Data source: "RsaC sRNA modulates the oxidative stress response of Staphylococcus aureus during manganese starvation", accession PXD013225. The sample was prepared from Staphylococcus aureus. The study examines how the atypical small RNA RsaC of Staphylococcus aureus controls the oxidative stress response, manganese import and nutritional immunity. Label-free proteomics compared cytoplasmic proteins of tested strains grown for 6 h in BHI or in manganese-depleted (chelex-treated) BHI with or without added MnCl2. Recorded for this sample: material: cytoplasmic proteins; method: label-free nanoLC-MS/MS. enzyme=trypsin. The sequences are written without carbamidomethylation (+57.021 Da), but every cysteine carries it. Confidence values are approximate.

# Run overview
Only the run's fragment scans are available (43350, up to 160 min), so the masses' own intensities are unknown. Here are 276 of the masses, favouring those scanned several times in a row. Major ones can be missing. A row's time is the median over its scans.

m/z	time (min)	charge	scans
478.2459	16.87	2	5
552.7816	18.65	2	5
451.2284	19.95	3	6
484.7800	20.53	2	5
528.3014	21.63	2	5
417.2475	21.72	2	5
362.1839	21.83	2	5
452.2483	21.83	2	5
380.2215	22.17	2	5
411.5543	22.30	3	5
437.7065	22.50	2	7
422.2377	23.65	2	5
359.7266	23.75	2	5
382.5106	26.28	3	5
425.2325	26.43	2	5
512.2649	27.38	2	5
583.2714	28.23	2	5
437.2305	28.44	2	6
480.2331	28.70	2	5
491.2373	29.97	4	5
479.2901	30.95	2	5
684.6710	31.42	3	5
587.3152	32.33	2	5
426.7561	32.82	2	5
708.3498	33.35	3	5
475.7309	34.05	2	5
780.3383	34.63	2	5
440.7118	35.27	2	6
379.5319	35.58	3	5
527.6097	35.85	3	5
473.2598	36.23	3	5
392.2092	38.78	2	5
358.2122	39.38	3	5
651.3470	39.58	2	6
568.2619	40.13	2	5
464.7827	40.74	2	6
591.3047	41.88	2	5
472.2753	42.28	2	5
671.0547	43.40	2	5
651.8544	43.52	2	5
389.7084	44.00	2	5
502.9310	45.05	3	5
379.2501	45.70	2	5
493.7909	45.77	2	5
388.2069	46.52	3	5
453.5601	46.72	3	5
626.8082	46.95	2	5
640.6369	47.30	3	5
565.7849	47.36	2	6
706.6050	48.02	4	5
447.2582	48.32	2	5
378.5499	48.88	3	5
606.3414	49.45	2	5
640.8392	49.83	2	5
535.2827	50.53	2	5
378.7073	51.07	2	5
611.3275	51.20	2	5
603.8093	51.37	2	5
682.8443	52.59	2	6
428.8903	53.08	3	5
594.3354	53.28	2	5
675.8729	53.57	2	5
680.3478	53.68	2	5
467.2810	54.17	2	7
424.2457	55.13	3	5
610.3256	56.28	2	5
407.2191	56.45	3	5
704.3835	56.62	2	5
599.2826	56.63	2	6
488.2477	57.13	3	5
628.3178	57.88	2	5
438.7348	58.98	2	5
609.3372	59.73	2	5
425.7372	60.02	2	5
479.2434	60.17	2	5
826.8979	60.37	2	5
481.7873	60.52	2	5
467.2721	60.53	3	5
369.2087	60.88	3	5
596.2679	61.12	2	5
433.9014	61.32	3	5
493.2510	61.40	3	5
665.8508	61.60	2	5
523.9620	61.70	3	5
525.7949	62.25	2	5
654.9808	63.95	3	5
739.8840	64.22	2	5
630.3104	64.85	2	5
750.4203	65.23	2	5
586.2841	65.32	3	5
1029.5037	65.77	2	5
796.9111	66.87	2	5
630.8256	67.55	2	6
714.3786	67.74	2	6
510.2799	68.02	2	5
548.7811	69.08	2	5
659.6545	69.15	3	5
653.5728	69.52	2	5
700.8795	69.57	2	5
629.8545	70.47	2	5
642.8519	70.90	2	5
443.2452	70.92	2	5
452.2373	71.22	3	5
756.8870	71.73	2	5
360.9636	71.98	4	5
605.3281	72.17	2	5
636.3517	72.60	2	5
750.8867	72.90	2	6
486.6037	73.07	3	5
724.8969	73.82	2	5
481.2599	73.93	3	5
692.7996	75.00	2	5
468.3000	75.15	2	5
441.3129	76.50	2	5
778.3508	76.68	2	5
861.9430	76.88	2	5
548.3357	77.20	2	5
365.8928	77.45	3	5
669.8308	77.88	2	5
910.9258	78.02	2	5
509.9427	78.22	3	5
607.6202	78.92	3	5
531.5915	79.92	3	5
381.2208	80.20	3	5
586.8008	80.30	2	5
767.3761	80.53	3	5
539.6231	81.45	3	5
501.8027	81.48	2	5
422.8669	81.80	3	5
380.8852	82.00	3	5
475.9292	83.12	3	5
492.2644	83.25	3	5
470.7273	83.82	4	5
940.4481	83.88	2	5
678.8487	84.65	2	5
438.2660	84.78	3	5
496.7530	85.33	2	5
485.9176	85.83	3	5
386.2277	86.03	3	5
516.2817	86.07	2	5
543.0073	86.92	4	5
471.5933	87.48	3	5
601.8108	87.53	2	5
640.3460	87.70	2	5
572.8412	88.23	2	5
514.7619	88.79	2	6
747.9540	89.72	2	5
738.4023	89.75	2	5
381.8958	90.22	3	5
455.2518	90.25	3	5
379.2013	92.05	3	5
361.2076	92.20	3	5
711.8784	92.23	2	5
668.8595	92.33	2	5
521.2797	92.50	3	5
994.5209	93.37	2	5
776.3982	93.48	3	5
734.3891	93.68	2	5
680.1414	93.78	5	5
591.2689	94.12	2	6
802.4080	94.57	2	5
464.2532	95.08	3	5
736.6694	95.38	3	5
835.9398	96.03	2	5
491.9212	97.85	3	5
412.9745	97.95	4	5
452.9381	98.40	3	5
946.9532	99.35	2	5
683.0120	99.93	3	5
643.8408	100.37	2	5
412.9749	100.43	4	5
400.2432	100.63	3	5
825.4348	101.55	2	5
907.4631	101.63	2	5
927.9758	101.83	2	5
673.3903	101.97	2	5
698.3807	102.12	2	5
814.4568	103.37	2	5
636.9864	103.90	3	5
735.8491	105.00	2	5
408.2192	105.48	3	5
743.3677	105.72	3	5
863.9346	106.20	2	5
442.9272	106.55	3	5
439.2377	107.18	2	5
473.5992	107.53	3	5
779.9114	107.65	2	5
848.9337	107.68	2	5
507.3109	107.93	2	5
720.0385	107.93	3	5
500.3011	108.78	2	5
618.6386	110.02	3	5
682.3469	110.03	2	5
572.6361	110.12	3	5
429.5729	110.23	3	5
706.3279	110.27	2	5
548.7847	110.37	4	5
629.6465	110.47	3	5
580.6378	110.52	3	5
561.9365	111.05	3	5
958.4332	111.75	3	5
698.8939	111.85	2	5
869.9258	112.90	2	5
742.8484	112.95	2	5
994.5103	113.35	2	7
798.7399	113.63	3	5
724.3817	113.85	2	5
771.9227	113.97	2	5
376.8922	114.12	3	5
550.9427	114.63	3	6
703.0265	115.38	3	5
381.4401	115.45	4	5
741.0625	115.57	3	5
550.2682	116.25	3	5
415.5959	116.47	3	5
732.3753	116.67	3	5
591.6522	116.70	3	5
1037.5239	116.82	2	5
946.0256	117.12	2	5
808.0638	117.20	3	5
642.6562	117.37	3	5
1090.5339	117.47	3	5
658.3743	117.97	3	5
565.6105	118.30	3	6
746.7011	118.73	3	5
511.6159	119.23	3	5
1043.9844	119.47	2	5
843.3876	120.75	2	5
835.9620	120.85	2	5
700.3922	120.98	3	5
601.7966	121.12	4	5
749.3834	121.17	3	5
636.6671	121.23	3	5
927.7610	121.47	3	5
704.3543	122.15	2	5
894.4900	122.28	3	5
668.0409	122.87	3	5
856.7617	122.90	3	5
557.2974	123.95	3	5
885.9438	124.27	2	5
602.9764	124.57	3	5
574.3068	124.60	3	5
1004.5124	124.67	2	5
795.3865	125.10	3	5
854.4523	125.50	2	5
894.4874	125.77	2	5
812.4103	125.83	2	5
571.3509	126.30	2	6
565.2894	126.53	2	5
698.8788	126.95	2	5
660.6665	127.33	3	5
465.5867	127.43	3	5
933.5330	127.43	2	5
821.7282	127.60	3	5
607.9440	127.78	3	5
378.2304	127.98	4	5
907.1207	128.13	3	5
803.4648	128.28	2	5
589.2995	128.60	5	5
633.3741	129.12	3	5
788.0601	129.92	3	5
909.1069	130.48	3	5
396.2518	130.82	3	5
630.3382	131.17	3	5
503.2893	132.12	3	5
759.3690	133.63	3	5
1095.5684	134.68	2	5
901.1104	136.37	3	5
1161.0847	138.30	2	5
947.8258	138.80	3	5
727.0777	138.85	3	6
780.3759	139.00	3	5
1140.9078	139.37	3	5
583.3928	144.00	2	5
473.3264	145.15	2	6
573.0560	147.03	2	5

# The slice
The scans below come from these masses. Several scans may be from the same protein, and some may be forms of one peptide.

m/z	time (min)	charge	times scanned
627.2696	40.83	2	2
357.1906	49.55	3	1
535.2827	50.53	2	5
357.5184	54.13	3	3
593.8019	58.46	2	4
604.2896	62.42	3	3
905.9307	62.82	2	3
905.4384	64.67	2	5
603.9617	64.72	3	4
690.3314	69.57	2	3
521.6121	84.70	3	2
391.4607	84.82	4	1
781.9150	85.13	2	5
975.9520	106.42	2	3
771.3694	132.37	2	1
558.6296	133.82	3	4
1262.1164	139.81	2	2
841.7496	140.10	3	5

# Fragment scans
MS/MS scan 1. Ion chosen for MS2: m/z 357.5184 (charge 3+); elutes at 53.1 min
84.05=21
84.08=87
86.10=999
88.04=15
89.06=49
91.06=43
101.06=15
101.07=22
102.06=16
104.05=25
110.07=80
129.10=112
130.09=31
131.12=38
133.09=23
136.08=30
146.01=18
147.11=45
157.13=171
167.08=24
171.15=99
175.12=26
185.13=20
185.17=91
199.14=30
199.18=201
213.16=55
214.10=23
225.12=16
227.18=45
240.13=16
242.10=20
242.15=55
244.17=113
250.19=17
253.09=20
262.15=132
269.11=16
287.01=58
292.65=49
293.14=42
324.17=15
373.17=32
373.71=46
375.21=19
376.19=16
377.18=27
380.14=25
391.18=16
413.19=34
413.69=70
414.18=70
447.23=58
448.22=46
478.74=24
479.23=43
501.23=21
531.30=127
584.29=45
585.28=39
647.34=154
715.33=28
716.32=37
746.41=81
Call: LLQMHAN[Deamidated]SR [30%]; alternatively LLQ[Deamidated]MHANSR [30%]
From: Elongation factor G (fusA, P68790), if the peptide is right
Peak annotations (first sequence):
- y1, 175.12
- y2, 262.15
- y3, 377.18
- y4, 448.22
- y5, 585.28
- y5 2+, 293.14
- y6, 716.32
- y8 2+, 479.23
- b2, 227.18
- y7-H2O 2+, 413.69
- y7-NH3 2+, 414.18
- a2, 199.18
- internal LQ, 242.15
- internal MH, 269.11
- immonium Q-NH3, 84.05
- immonium L/I, 86.10
- immonium Q, 101.07
- immonium M, 104.05
- immonium H, 110.07

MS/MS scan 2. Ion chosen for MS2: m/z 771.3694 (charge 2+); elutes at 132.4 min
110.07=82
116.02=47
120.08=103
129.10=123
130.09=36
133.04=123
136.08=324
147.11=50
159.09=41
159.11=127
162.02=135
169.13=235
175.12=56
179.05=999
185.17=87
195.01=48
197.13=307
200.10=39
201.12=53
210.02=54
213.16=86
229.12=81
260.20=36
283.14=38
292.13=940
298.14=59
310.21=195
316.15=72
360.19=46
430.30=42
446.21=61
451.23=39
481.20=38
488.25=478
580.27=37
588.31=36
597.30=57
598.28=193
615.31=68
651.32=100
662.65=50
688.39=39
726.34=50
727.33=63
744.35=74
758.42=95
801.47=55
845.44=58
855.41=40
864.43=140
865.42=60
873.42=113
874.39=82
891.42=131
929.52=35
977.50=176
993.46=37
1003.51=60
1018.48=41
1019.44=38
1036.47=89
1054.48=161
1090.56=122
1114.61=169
Call: QATTNVEFYPVLC [99%]
From: Elongation factor G (fusA, P68790)
Peak annotations:
- y1, 179.05
- y2, 292.13
- y4, 488.25
- y5, 651.32
- b2, 200.10
- b6, 615.31
- b7, 744.35
- b8, 891.42
- b9, 1054.48
- b3-H2O, 283.14
- b6-H2O, 597.30
- b6-NH3, 598.28
- b7-H2O, 726.34
- b7-NH3, 727.33
- b8-H2O, 873.42
- b8-NH3, 874.39
- b9-H2O, 1036.47
- internal PV-CO, 169.13
- internal VL-CO, 185.17
- internal PV, 197.13
- internal VE-CO, 201.12
- internal VL, 213.16
- internal VE, 229.12
- internal PVL, 310.21
- internal YPV, 360.19
- immonium F, 120.08
- immonium C(cam), 133.04
- immonium Y, 136.08

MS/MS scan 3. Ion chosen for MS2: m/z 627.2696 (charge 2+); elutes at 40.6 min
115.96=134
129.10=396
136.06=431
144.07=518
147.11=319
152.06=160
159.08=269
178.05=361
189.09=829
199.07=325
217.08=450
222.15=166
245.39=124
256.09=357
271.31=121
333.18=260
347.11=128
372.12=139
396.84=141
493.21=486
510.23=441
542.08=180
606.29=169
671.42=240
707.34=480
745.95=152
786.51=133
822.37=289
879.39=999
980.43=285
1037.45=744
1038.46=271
Call: DTGTGDTLCGEK [99%]
From: Elongation factor G (fusA, P68790)
Peak annotations:
- y1, 147.11
- y3, 333.18
- y4, 493.21
- y5, 606.29
- y6, 707.34
- y7, 822.37
- y8, 879.39
- y9, 980.43
- y10, 1037.45
- b2, 217.08
- y1-H2O, 129.10
- y10-H2O 2+, 510.23
- b2-H2O, 199.07
- b3-H2O, 256.09
- a2, 189.09
- internal TG, 159.08

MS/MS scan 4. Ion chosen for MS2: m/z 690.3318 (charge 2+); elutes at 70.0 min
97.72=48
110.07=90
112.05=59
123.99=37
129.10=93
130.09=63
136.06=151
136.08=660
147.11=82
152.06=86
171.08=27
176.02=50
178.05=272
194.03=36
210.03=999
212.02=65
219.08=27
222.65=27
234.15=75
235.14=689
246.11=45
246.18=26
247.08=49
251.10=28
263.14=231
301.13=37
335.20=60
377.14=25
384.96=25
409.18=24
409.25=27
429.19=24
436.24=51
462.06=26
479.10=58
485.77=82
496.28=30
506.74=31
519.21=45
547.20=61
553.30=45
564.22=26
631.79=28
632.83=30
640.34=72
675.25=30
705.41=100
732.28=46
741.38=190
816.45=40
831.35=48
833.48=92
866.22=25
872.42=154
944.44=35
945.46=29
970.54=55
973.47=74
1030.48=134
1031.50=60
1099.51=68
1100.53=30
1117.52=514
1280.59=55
Call: VYSGTMTSGSYVK [99%]
From: Elongation factor G (fusA, P68790)
Peak annotations:
- y1, 147.11
- y2, 246.18
- y3, 409.25
- y4, 496.28
- y5, 553.30
- y6, 640.34
- y7, 741.38
- y8, 872.42
- y9, 973.47
- y10, 1030.48
- y11, 1117.52
- y12, 1280.59
- b2, 263.14
- y1-H2O, 129.10
- y1-NH3, 130.09
- y10-H2O 2+, 506.74
- y11-H2O, 1099.51
- y12-H2O 2+, 631.79
- a2, 235.14
- internal SGT, 246.11
- internal YS, 251.10
- internal YSGT, 409.18
- immonium Y, 136.08

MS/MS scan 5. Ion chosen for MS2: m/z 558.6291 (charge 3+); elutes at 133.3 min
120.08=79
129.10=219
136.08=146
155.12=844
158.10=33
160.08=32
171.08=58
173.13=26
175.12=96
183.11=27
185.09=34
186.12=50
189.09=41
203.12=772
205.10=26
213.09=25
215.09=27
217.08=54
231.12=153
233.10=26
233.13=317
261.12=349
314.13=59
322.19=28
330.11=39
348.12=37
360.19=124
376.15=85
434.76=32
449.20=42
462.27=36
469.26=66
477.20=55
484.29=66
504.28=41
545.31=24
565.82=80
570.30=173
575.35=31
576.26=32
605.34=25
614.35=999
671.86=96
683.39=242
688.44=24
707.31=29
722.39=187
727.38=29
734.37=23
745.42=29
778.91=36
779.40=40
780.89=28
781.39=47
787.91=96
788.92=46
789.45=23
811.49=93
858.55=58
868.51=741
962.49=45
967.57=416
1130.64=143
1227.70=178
Call: VMTDPYVGKLTFFR [99%]
From: Elongation factor G (fusA, P68790)
Peak annotations:
- y1, 175.12
- y2, 322.19
- y3, 469.26
- y4, 570.30
- y5, 683.39
- y6, 811.49
- y7, 868.51
- y7 2+, 434.76
- y8, 967.57
- y8 2+, 484.29
- y9, 1130.64
- y9 2+, 565.82
- y10, 1227.70
- y10 2+, 614.35
- y11 2+, 671.86
- y12 2+, 722.39
- y13 2+, 787.91
- b2, 231.12
- b6, 707.31
- y10-H2O 2+, 605.34
- y13-H2O 2+, 778.91
- a2, 203.12
- internal DP-CO, 185.09
- internal GK, 186.12
- internal TD-CO, 189.09
- internal MT-CO, 205.10
- internal DP, 213.09
- internal MT-H2O, 215.09
- internal TD, 217.08
- internal MT, 233.10
- internal PY-CO, 233.13
- internal PY, 261.12
- internal TDP, 314.13
- internal MTD-H2O, 330.11
- internal MTD, 348.12
- internal PYV, 360.19
- internal DPY, 376.15
- internal TDPY, 477.20
- internal PYVGK, 545.31
- immonium F, 120.08
- immonium Y, 136.08
- y13-H2O 2+ isotope, 779.40

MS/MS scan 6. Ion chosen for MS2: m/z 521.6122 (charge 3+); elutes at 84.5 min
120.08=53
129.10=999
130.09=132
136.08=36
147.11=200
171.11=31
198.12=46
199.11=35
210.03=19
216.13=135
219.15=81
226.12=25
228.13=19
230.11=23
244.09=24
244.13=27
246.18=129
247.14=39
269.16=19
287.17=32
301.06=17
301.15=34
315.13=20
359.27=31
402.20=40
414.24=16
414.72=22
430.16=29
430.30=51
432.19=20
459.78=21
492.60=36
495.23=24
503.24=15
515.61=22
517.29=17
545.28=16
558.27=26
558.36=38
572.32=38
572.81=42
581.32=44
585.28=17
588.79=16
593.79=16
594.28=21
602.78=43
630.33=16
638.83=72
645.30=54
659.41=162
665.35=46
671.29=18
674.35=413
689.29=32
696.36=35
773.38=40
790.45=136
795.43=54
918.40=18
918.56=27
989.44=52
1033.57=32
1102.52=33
Call: SKADQDKMTQALVK [99%]
From: Elongation factor G (fusA, P68790)
Peak annotations:
- y1, 147.11
- y2, 246.18
- y3, 359.27
- y4, 430.30
- y5, 558.36
- y6, 659.41
- y7, 790.45
- y8 2+, 459.78
- y9, 1033.57
- y9 2+, 517.29
- y10 2+, 581.32
- y11 2+, 638.83
- y12 2+, 674.35
- y13 3+, 492.60
- b2, 216.13
- b3, 287.17
- b4, 402.20
- b7, 773.38
- b9 2+, 503.24
- b11 2+, 602.78
- y1-H2O, 129.10
- y1-NH3, 130.09
- y10-H2O 2+, 572.32
- y10-NH3 2+, 572.81
- y12-H2O 2+, 665.35
- b2-H2O, 198.12
- b2-NH3, 199.11
- b3-H2O, 269.16
- prec-H2O 3+, 515.61
- internal TQ, 230.11
- internal DQ, 244.09
- internal DK, 244.13
- internal TQA, 301.15
- internal ADQ, 315.13
- internal TQAL, 414.24
- internal ADQD, 430.16
- internal MTQA, 432.19

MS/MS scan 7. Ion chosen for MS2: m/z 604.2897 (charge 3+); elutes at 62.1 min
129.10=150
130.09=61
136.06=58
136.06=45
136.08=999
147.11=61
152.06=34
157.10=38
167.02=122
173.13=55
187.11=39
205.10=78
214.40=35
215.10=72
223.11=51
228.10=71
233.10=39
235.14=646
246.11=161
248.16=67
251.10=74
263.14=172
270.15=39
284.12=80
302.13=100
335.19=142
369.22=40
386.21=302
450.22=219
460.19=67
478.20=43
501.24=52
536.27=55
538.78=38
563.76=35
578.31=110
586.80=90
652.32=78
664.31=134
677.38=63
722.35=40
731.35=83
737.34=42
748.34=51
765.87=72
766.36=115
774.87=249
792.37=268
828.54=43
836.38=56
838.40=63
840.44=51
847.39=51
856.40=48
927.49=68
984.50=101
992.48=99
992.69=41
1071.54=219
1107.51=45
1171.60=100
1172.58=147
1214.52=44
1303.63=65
Against scan 4, this peptide measures about 431.20 Da heavier. Shared peaks include that scan's b2 and y1. Moved by the same mass: scan 4's y2 to 677.38 (y6 here), y3 to 840.44 (y7 here), y4 to 927.49 (y8 here), y5 to 984.50 (y9 here), y6 to 1071.54 (y10 here).
Call: VYSGTMTSGSYVKN[Deamidated]STK [99%]
From: Elongation factor G (fusA, P68790)
Peak annotations:
- y1, 147.11
- y2, 248.16
- y3, 335.19
- y4, 450.22
- y5, 578.31
- y6, 677.38
- y7, 840.44
- y8, 927.49
- y9, 984.50
- y10, 1071.54
- y10 2+, 536.27
- y11, 1172.58
- y11 2+, 586.80
- y12, 1303.63
- y12 2+, 652.32
- y14 2+, 731.35
- y15 2+, 774.87
- y16 2+, 856.40
- b2, 263.14
- y1-H2O, 129.10
- y1-NH3, 130.09
- y14-H2O 2+, 722.35
- y15-H2O 2+, 765.87
- y15-NH3 2+, 766.36
- y16-H2O 2+, 847.39
- a2, 235.14
- internal TM-CO, 205.10
- internal YS-CO, 223.11
- internal SGT-H2O, 228.10
- internal TM, 233.10
- internal SGT, 246.11
- internal YS, 251.10
- immonium Y, 136.08

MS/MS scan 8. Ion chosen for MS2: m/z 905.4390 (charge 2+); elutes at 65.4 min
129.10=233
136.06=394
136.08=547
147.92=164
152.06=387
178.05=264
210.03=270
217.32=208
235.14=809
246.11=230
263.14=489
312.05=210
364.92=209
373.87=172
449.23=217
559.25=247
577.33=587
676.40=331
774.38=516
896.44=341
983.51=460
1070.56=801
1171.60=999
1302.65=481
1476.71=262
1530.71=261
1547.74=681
Against scan 7, the neutral mass is about 0.98 Da lighter. The peaks in common include that scan's b2. Moved by the same mass: scan 7's y4 to 449.23, y5 to 577.33, y6 to 676.40, y9 to 983.51, y10 to 1070.56.
Call: VYSGTMTSGSYVKNSTK [99%]
From: Elongation factor G (fusA, P68790)
Peak annotations:
- y4, 449.23
- y5, 577.33
- y6, 676.40
- y9, 983.51
- y10, 1070.56
- y11, 1171.60
- y12, 1302.65
- y15, 1547.74
- y15 2+, 774.38
- b2, 263.14
- y1-H2O, 129.10
- y15-NH3, 1530.71
- a2, 235.14
- prec-H2O 2+, 896.44
- internal SGT, 246.11
- immonium Y, 136.08

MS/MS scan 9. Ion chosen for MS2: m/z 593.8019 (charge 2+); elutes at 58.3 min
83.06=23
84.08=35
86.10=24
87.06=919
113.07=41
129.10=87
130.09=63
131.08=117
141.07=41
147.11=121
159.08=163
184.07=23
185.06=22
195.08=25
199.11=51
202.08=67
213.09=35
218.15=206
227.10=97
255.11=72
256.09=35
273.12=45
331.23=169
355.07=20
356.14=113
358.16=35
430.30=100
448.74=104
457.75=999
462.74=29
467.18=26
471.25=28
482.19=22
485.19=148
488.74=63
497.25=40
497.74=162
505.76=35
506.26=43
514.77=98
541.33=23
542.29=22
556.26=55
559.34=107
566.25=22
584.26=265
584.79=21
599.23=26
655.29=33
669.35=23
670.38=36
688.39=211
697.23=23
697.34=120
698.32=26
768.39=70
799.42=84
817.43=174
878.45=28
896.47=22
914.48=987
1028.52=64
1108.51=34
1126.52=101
Call: ASNPEEEVIAK [99%]
From: Elongation factor G (fusA, P68790)
Peak annotations:
- y1, 147.11
- y2, 218.15
- y3, 331.23
- y4, 430.30
- y5, 559.34
- y6, 688.39
- y7, 817.43
- y8, 914.48
- y8 2+, 457.75
- y9, 1028.52
- y9 2+, 514.77
- b2, 159.08
- b3, 273.12
- y1-H2O, 129.10
- y1-NH3, 130.09
- y5-H2O, 541.33
- y6-H2O, 670.38
- y7-H2O, 799.42
- y8-H2O, 896.47
- y8-H2O 2+, 448.74
- y9-H2O 2+, 505.76
- y9-NH3 2+, 506.26
- b2-H2O, 141.07
- b3-H2O, 255.11
- b3-NH3, 256.09
- b5-NH3, 482.19
- a2, 131.08
- prec-H2O 2+, 584.79
- internal SN-H2O, 184.07
- internal PE-CO, 199.11
- internal SN, 202.08
- internal PE, 227.10
- internal PEE, 356.14
- internal EEV, 358.16
- internal EEVI, 471.25
- internal PEEE, 485.19
- internal PEEEV, 584.26
- internal PEEEVI, 697.34
- immonium K-NH3, 84.08
- immonium L/I, 86.10
- immonium N, 87.06

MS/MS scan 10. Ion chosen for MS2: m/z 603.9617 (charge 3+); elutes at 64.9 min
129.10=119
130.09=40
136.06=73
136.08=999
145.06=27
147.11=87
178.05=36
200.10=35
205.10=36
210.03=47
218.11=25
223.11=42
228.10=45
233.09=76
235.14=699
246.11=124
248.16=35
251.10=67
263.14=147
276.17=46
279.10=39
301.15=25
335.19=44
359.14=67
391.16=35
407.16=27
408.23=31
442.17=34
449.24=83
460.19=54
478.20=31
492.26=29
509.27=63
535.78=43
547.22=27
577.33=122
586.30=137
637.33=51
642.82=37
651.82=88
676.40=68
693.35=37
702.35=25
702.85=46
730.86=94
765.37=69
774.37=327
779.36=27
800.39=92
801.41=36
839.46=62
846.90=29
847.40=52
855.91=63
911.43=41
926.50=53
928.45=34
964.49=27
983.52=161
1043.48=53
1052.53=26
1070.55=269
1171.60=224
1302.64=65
The same neutral mass as scan 8, at another charge. Shared peaks include that scan's y4, y5, y6, y9, y10, y11, y12 and y15 2+.
Call: VYSGTMTSGSYVKNSTK [99%]
From: Elongation factor G (fusA, P68790)
Peak annotations:
- y1, 147.11
- y2, 248.16
- y3, 335.19
- y4, 449.24
- y5, 577.33
- y6, 676.40
- y7, 839.46
- y8, 926.50
- y9, 983.52
- y10, 1070.55
- y10 2+, 535.78
- y11, 1171.60
- y11 2+, 586.30
- y12, 1302.64
- y12 2+, 651.82
- y13 2+, 702.35
- y14 2+, 730.86
- y15 2+, 774.37
- y16 2+, 855.91
- b2, 263.14
- y1-H2O, 129.10
- y1-NH3, 130.09
- y10-H2O, 1052.53
- y12-H2O 2+, 642.82
- y15-H2O 2+, 765.37
- y16-H2O 2+, 846.90
- a2, 235.14
- internal SG, 145.06
- internal TM-CO, 205.10
- internal YS-CO, 223.11
- internal SGT-H2O, 228.10
- internal TM, 233.09
- internal SGT, 246.11
- internal YS, 251.10
- internal GTMT, 391.16
- immonium Y, 136.08
- y16-H2O 2+ isotope, 847.40

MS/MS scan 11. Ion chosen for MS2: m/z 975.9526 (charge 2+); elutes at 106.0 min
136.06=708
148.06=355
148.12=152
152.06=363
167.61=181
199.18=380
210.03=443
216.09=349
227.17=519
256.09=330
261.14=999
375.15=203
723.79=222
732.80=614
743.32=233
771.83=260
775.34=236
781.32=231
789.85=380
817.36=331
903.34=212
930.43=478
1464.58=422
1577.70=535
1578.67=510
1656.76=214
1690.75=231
Call: DTGTGDTLCGEKNDIILE [90%]
From: Elongation factor G (fusA, P68790)
Peak annotations:
- y1, 148.06
- y2, 261.14
- b4, 375.15
- b14, 1464.58
- b14 2+, 732.80
- b16, 1690.75
- b3-H2O, 256.09
- b8-H2O, 743.32
- b14-H2O 2+, 723.79
- internal II-CO, 199.18
- internal II, 227.17

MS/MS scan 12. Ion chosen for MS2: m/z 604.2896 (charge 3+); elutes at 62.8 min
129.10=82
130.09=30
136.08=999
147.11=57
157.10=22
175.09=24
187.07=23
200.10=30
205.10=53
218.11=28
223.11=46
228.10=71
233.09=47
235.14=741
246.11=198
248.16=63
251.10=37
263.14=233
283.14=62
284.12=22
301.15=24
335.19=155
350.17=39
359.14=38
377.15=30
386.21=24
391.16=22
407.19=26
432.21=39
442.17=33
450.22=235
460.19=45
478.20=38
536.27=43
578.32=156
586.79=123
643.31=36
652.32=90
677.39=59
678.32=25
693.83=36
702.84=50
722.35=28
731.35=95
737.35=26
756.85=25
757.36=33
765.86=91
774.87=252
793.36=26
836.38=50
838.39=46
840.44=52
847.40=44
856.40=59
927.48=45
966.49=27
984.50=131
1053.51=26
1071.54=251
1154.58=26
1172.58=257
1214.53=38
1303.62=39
The same precursor as scan 7. The peaks in common include that scan's y10 2+, y11, y11 2+, y12, y12 2+, y14 2+, y15 2+ and y16 2+.
Call: VYSGTMTSGSYVKN[Deamidated]STK [99%]
From: Elongation factor G (fusA, P68790)
Peak annotations:
- y1, 147.11
- y2, 248.16
- y3, 335.19
- y4, 450.22
- y5, 578.32
- y6, 677.39
- y7, 840.44
- y8, 927.48
- y9, 984.50
- y10, 1071.54
- y10 2+, 536.27
- y11, 1172.58
- y11 2+, 586.79
- y12, 1303.62
- y12 2+, 652.32
- y13 2+, 702.84
- y14 2+, 731.35
- y15 2+, 774.87
- y16 2+, 856.40
- b2, 263.14
- b3, 350.17
- b4, 407.19
- y1-H2O, 129.10
- y1-NH3, 130.09
- y4-H2O, 432.21
- y9-H2O, 966.49
- y10-H2O, 1053.51
- y11-H2O, 1154.58
- y12-H2O 2+, 643.31
- y13-H2O 2+, 693.83
- y14-H2O 2+, 722.35
- y15-H2O 2+, 765.86
- y16-H2O 2+, 847.40
- a2, 235.14
- internal TM-CO, 205.10
- internal YS-CO, 223.11
- internal SGT-H2O, 228.10
- internal TM, 233.09
- internal SGT, 246.11
- internal YS, 251.10
- internal SGTM, 377.15
- immonium Y, 136.08

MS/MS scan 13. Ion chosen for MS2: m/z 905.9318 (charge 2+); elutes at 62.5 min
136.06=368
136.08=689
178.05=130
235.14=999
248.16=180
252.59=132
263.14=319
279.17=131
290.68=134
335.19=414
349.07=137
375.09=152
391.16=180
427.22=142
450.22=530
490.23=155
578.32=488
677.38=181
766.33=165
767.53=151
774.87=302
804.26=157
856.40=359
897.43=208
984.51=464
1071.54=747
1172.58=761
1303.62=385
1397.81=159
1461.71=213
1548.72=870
Same neutral mass as scan 7, at another charge and at about the same time. Recurring here: scan 7's y5, y6, y9, y10, y11, y12, y15 2+ and y16 2+.
Call: VYSGTMTSGSYVKN[Deamidated]STK [99%]
From: Elongation factor G (fusA, P68790)
Peak annotations:
- y2, 248.16
- y3, 335.19
- y4, 450.22
- y5, 578.32
- y6, 677.38
- y9, 984.51
- y10, 1071.54
- y11, 1172.58
- y12, 1303.62
- y15, 1548.72
- y15 2+, 774.87
- y16 2+, 856.40
- b2, 263.14
- b5-H2O, 490.23
- a2, 235.14
- internal GTMT, 391.16
- immonium Y, 136.08

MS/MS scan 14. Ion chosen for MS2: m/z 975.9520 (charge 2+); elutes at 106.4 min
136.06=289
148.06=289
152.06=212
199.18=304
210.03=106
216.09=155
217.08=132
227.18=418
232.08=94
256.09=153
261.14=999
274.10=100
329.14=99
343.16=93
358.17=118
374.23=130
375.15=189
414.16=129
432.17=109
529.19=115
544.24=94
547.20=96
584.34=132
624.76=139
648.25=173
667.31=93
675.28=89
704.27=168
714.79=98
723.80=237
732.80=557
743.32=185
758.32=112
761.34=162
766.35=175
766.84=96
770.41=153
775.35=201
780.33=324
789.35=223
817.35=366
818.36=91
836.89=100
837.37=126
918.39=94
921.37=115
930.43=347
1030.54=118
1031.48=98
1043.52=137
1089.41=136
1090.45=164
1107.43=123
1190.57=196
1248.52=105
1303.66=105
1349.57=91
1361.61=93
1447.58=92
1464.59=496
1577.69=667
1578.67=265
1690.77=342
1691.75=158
The same precursor as scan 11 and at about the same time. Recurring here: scan 11's b4, b14, b14 2+, b16, y1 and y2.
Call: DTGTGDTLCGEKNDIILE [99%]
From: Elongation factor G (fusA, P68790)
Peak annotations:
- y1, 148.06
- y2, 261.14
- y3, 374.23
- y9, 1030.54
- y10, 1190.57
- y11, 1303.66
- b2, 217.08
- b3, 274.10
- b4, 375.15
- b5, 432.17
- b6, 547.20
- b7, 648.25
- b8, 761.34
- b9, 921.37
- b11, 1107.43
- b13, 1349.57
- b13 2+, 675.28
- b14, 1464.59
- b14 2+, 732.80
- b15, 1577.69
- b15 2+, 789.35
- b16, 1690.77
- b3-H2O, 256.09
- b5-H2O, 414.16
- b6-H2O, 529.19
- b8-H2O, 743.32
- b11-H2O, 1089.41
- b14-NH3, 1447.58
- b14-H2O 2+, 723.80
- b15-H2O 2+, 780.33
- b16-H2O 2+, 836.89
- b16-NH3 2+, 837.37
- internal II-CO, 199.18
- internal II, 227.18
- internal NDI, 343.16
- internal KND, 358.17

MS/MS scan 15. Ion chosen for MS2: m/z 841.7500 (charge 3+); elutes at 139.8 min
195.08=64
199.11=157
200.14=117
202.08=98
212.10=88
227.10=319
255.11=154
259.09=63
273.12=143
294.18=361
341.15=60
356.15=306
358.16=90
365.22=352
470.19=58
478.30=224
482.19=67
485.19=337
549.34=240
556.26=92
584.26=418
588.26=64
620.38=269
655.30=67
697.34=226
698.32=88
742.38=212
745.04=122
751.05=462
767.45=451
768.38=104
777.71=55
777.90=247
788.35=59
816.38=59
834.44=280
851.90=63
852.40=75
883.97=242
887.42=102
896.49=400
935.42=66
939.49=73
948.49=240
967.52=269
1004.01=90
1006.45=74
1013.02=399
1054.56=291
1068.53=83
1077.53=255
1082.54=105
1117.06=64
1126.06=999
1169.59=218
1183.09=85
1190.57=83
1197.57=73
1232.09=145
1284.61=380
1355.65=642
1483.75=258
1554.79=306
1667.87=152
Against scan 9, the neutral mass is about 1336.64 Da heavier. Recurring here: that scan's b3. Moved by the same mass, divided by the ion's charge: that scan's y1 to 1483.75 (y14 here), y2 to 1554.79 (y15 here), y3 to 1667.87 (y16 here), y8 2+ to 1126.06 (y21 2+ here), y9 2+ to 1183.09 (y22 2+ here).
Call: ASNPEEEVIAKADDSAEFAALAFK [99%]
From: Elongation factor G (fusA, P68790)
Peak annotations:
- y2, 294.18
- y3, 365.22
- y4, 478.30
- y5, 549.34
- y6, 620.38
- y7, 767.45
- y8, 896.49
- y9, 967.52
- y10, 1054.56
- y11, 1169.59
- y12, 1284.61
- y13, 1355.65
- y14, 1483.75
- y14 2+, 742.38
- y15, 1554.79
- y15 2+, 777.90
- y16, 1667.87
- y16 2+, 834.44
- y17 2+, 883.97
- y18 2+, 948.49
- y19 2+, 1013.02
- y20 2+, 1077.53
- y21 2+, 1126.06
- y21 3+, 751.05
- y22 2+, 1183.09
- b3, 273.12
- y18-H2O 2+, 939.49
- y19-H2O 2+, 1004.01
- y20-H2O 2+, 1068.53
- y21-H2O 2+, 1117.06
- b3-H2O, 255.11
- b5-NH3, 482.19
- internal PE-CO, 199.11
- internal AK, 200.14
- internal SN, 202.08
- internal NP, 212.10
- internal PE, 227.10
- internal EE, 259.09
- internal NPE, 341.15
- internal PEE, 356.15
- internal EEV, 358.16
- internal NPEE, 470.19
- internal PEEE, 485.19
- internal PEEEV, 584.26
- internal PEEEVI, 697.34

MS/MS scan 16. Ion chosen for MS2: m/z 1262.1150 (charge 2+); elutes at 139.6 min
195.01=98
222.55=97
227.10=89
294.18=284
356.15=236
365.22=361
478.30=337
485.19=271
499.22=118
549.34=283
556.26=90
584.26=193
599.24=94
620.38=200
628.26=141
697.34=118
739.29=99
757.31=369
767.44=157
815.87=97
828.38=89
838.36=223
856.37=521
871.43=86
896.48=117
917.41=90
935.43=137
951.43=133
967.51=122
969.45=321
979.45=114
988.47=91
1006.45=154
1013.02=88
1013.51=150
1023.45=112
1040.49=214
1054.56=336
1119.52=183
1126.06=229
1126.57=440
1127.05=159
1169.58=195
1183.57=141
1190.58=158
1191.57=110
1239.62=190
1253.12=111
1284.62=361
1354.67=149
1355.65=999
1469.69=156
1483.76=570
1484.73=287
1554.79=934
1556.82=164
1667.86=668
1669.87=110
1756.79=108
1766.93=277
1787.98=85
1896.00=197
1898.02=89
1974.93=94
Same neutral mass as scan 15, in a different charge state and at about the same time. Shared peaks include that scan's y11, y12, y13, y14, y15, y16, y19 2+ and y21 2+.
Call: ASNPEEEVIAKADDSAEFAALAFK [99%]
From: Elongation factor G (fusA, P68790)
Peak annotations:
- y2, 294.18
- y3, 365.22
- y4, 478.30
- y5, 549.34
- y6, 620.38
- y7, 767.44
- y8, 896.48
- y9, 967.51
- y10, 1054.56
- y11, 1169.58
- y12, 1284.62
- y13, 1355.65
- y14, 1483.76
- y15, 1554.79
- y16, 1667.86
- y17, 1766.93
- y18, 1896.00
- y19 2+, 1013.02
- y21 2+, 1126.06
- b5, 499.22
- b6, 628.26
- b7, 757.31
- b8, 856.37
- b9, 969.45
- b10, 1040.49
- b12, 1239.62
- b13, 1354.67
- b14, 1469.69
- b17, 1756.79
- b20 2+, 1023.45
- b7-H2O, 739.29
- b8-H2O, 838.36
- b9-H2O, 951.43
- b19-NH3 2+, 979.45
- a8, 828.38
- prec-H2O 2+, 1253.12
- internal PE, 227.10
- internal PEE, 356.15
- internal PEEE, 485.19
- internal PEEEV, 584.26
- internal PEEEVI, 697.34
- y19 2+ isotope, 1013.51
- y21 2+ isotope, 1126.57

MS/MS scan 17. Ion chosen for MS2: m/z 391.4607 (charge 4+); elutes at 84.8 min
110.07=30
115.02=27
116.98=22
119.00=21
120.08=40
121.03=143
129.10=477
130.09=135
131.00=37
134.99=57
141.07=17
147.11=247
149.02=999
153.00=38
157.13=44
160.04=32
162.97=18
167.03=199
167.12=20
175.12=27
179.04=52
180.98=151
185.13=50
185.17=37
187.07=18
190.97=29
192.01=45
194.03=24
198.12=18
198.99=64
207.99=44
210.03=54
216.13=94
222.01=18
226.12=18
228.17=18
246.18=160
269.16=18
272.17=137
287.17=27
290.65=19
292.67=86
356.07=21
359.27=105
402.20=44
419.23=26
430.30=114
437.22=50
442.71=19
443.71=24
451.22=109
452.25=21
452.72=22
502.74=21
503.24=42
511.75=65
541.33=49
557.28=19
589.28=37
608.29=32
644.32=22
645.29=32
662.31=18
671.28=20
Same neutral mass as scan 6, at another charge and at about the same time. Recurring here: that scan's b2, b3, b4, b9 2+, y1, y2, y3 and y4.
Call: SKADQDKMTQALVK [99%]
From: Elongation factor G (fusA, P68790)
Peak annotations:
- y1, 147.11
- y2, 246.18
- y3, 359.27
- y4, 430.30
- b2, 216.13
- b3, 287.17
- b4, 402.20
- b6, 645.29
- b8 2+, 452.72
- b9 2+, 503.24
- y1-H2O, 129.10
- y1-NH3, 130.09
- y2-H2O, 228.17
- y5-NH3, 541.33
- b2-H2O, 198.12
- b3-H2O, 269.16
- b8-H2O 2+, 443.71

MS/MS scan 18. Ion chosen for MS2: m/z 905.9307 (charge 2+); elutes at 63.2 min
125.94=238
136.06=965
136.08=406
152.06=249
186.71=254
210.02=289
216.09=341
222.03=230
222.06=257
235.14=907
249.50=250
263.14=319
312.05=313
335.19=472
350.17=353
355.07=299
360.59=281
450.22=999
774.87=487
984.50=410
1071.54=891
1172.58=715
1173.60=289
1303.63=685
Same neutral mass as scan 12, at another charge and at about the same time. The peaks in common include that scan's b3, y3, y4, y9, y10, y11, y12 and y15 2+.
Call: VYSGTMTSGSYVKN[Deamidated]STK [98%]
From: Elongation factor G (fusA, P68790)
Peak annotations:
- y3, 335.19
- y4, 450.22
- y9, 984.50
- y10, 1071.54
- y11, 1172.58
- y12, 1303.63
- y15 2+, 774.87
- b2, 263.14
- b3, 350.17
- a2, 235.14
- immonium Y, 136.08

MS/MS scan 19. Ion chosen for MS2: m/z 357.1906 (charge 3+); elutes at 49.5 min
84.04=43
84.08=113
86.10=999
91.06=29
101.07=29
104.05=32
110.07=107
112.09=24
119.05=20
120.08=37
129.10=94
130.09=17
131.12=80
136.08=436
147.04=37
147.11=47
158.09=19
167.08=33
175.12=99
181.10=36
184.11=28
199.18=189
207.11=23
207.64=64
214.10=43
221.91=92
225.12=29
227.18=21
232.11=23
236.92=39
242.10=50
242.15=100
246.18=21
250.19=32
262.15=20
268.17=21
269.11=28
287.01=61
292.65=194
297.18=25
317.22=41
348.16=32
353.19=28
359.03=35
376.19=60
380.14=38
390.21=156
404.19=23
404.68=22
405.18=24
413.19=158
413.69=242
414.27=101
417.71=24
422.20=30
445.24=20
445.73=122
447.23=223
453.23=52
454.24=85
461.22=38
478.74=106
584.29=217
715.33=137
Call: LLQMHANSR [99%]
From: Elongation factor G (fusA, P68790)
Peak annotations:
- y1, 175.12
- y2, 262.15
- y3, 376.19
- y4, 447.23
- y5, 584.29
- y5 2+, 292.65
- y6, 715.33
- y7 2+, 422.20
- y8 2+, 478.74
- b2, 227.18
- y1-NH3, 158.09
- y7-H2O 2+, 413.19
- y7-NH3 2+, 413.69
- a2, 199.18
- internal LQ, 242.15
- internal MH, 269.11
- immonium Q-NH3, 84.04
- immonium L/I, 86.10
- immonium Q, 101.07
- immonium M, 104.05
- immonium H, 110.07
- immonium R-NH3, 112.09

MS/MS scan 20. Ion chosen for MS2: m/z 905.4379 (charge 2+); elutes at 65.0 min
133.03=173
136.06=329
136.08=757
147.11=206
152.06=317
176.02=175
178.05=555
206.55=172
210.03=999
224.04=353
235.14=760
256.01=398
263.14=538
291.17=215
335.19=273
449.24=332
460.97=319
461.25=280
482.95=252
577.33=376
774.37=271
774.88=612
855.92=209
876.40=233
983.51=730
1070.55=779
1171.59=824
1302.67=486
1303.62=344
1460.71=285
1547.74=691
Same neutral mass as scan 10, at another charge and at about the same time. The peaks in common include that scan's y1, y3, y4, y5, y9, y10, y11 and y15 2+.
Call: VYSGTMTSGSYVKNSTK [99%]
From: Elongation factor G (fusA, P68790)
Peak annotations:
- y1, 147.11
- y3, 335.19
- y4, 449.24
- y5, 577.33
- y9, 983.51
- y10, 1070.55
- y11, 1171.59
- y14, 1460.71
- y15, 1547.74
- y15 2+, 774.37
- b2, 263.14
- a2, 235.14
- immonium Y, 136.08

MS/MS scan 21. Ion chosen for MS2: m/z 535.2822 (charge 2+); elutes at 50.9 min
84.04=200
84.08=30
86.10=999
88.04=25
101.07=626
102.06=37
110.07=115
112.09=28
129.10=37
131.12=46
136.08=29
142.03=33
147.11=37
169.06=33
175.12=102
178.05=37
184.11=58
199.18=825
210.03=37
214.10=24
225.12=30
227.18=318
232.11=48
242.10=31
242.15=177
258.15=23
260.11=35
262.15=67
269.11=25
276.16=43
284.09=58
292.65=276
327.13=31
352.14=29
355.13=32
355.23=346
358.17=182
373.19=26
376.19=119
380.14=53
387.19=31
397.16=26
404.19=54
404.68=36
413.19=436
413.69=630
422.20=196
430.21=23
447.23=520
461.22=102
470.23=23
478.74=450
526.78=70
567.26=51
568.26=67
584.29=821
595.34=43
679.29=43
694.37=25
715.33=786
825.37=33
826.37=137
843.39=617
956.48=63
Same neutral mass as scan 19, in a different charge state. Shared peaks include that scan's y2, y3, y4, y5, y5 2+, y6, y7 2+ and y8 2+.
Call: LLQMHANSR [99%]
From: Elongation factor G (fusA, P68790)
Peak annotations:
- y1, 175.12
- y2, 262.15
- y3, 376.19
- y4, 447.23
- y5, 584.29
- y5 2+, 292.65
- y6, 715.33
- y6 2+, 358.17
- y7, 843.39
- y7 2+, 422.20
- y8, 956.48
- y8 2+, 478.74
- b2, 227.18
- b3, 355.23
- b6, 694.37
- y4-NH3, 430.21
- y5-NH3, 567.26
- y7-H2O, 825.37
- y7-NH3, 826.37
- y7-H2O 2+, 413.19
- y7-NH3 2+, 413.69
- y8-NH3 2+, 470.23
- a2, 199.18
- internal QM-CO, 232.11
- internal LQ, 242.15
- internal QM, 260.11
- internal MH, 269.11
- internal LQM, 373.19
- internal QMH, 397.16
- immonium Q-NH3, 84.04
- immonium L/I, 86.10
- immonium Q, 101.07
- immonium H, 110.07
- immonium R-NH3, 112.09

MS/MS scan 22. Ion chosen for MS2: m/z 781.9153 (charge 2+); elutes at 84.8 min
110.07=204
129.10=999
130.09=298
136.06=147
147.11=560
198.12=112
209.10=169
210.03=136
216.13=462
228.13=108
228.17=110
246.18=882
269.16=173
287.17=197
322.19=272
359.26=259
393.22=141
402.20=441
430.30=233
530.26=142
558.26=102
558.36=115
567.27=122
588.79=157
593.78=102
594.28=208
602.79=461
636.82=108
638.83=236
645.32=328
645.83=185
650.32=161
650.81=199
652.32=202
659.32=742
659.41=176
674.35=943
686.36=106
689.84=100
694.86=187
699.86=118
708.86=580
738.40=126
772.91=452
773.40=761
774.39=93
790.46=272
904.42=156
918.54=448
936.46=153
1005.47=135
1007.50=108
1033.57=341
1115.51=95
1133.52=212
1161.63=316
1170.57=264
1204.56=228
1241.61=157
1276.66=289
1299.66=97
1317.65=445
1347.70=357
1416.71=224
The same neutral mass as scan 6, at another charge and at about the same time. The peaks in common include that scan's y2, y3, y4, y5, y6, y9, y11 2+ and y12 2+.
Call: SKADQDKMTQALVK [99%]
From: Elongation factor G (fusA, P68790)
Peak annotations:
- y1, 147.11
- y2, 246.18
- y3, 359.26
- y4, 430.30
- y5, 558.36
- y6, 659.41
- y8, 918.54
- y9, 1033.57
- y10, 1161.63
- y11, 1276.66
- y11 2+, 638.83
- y12, 1347.70
- y12 2+, 674.35
- y13 2+, 738.40
- b2, 216.13
- b3, 287.17
- b4, 402.20
- b5, 530.26
- b8, 904.42
- b9, 1005.47
- b10, 1133.52
- b10 2+, 567.27
- b11, 1204.56
- b11 2+, 602.79
- b12, 1317.65
- b12 2+, 659.32
- b13, 1416.71
- b13 2+, 708.86
- y1-H2O, 129.10
- y1-NH3, 130.09
- y2-H2O, 228.17
- b2-H2O, 198.12
- b3-H2O, 269.16
- b10-H2O, 1115.51
- b10-H2O 2+, 558.26
- b11-H2O 2+, 593.78
- b12-H2O 2+, 650.32
- b12-NH3 2+, 650.81
- b13-H2O 2+, 699.86
- prec-H2O 2+, 772.91
- prec-NH3 2+, 773.40

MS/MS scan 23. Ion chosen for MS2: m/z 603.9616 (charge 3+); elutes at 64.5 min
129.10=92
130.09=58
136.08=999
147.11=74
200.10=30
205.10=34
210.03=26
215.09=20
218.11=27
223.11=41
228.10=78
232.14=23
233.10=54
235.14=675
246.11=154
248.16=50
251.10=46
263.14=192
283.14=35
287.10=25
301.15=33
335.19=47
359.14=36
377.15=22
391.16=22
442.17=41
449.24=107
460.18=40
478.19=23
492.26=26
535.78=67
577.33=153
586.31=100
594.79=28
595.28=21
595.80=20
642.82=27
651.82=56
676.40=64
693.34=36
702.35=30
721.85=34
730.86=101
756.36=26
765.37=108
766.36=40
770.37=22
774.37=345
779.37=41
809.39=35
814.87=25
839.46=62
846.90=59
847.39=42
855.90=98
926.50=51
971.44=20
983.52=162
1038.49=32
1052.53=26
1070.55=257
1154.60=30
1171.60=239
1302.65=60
Same precursor as scan 10 and at about the same time. Shared peaks include that scan's y11, y11 2+, y12, y12 2+, y13 2+, y14 2+, y15 2+ and y16 2+.
Call: VYSGTMTSGSYVKNSTK [99%]
From: Elongation factor G (fusA, P68790)
Peak annotations:
- y1, 147.11
- y2, 248.16
- y3, 335.19
- y4, 449.24
- y5, 577.33
- y6, 676.40
- y7, 839.46
- y8, 926.50
- y9, 983.52
- y9 2+, 492.26
- y10, 1070.55
- y10 2+, 535.78
- y11, 1171.60
- y11 2+, 586.31
- y12, 1302.65
- y12 2+, 651.82
- y13 2+, 702.35
- y14 2+, 730.86
- y15 2+, 774.37
- y16 2+, 855.90
- b2, 263.14
- y1-H2O, 129.10
- y1-NH3, 130.09
- y10-H2O, 1052.53
- y12-H2O 2+, 642.82
- y13-H2O 2+, 693.34
- y14-H2O 2+, 721.85
- y15-H2O 2+, 765.37
- y16-H2O 2+, 846.90
- y16-NH3 2+, 847.39
- a2, 235.14
- internal TM-CO, 205.10
- internal TM-H2O, 215.09
- internal YS-CO, 223.11
- internal SGT-H2O, 228.10
- internal TM, 233.10
- internal SGT, 246.11
- internal YS, 251.10
- internal SGTM, 377.15
- immonium Y, 136.08

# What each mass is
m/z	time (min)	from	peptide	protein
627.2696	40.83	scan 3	DTGTGDTLCGEK	fusA
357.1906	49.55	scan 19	LLQMHANSR	fusA
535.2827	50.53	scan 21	LLQMHANSR	fusA
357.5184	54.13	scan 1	LLQMHAN[Deamidated]SR (only a guess)	fusA, if the peptide is right
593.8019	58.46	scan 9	ASNPEEEVIAK	fusA
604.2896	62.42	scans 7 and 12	VYSGTMTSGSYVKN[Deamidated]STK	fusA
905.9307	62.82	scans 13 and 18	VYSGTMTSGSYVKN[Deamidated]STK	fusA
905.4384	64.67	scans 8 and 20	VYSGTMTSGSYVKNSTK	fusA
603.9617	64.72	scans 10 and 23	VYSGTMTSGSYVKNSTK	fusA
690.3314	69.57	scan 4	VYSGTMTSGSYVK	fusA
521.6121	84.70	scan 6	SKADQDKMTQALVK	fusA
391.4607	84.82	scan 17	SKADQDKMTQALVK	fusA
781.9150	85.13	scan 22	SKADQDKMTQALVK	fusA
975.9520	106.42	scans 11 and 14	DTGTGDTLCGEKNDIILE	fusA
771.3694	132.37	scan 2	QATTNVEFYPVLC	fusA
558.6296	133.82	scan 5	VMTDPYVGKLTFFR	fusA
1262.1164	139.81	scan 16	ASNPEEEVIAKADDSAEFAALAFK	fusA
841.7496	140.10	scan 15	ASNPEEEVIAKADDSAEFAALAFK	fusA

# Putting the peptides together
- Scans 2, 3, 4, 5, 6, 7, 8, 9, 10, 11, 12, 13, 14, 15, 16, 17, 18, 19, 20, 21, 22 and 23: 10 peptides of Elongation factor G (fusA, P68790). These scans cover residues 246-258, 292-346, 355-363, 382-399 and 416-429 of its 693 residues. Scan 1 may belong here too.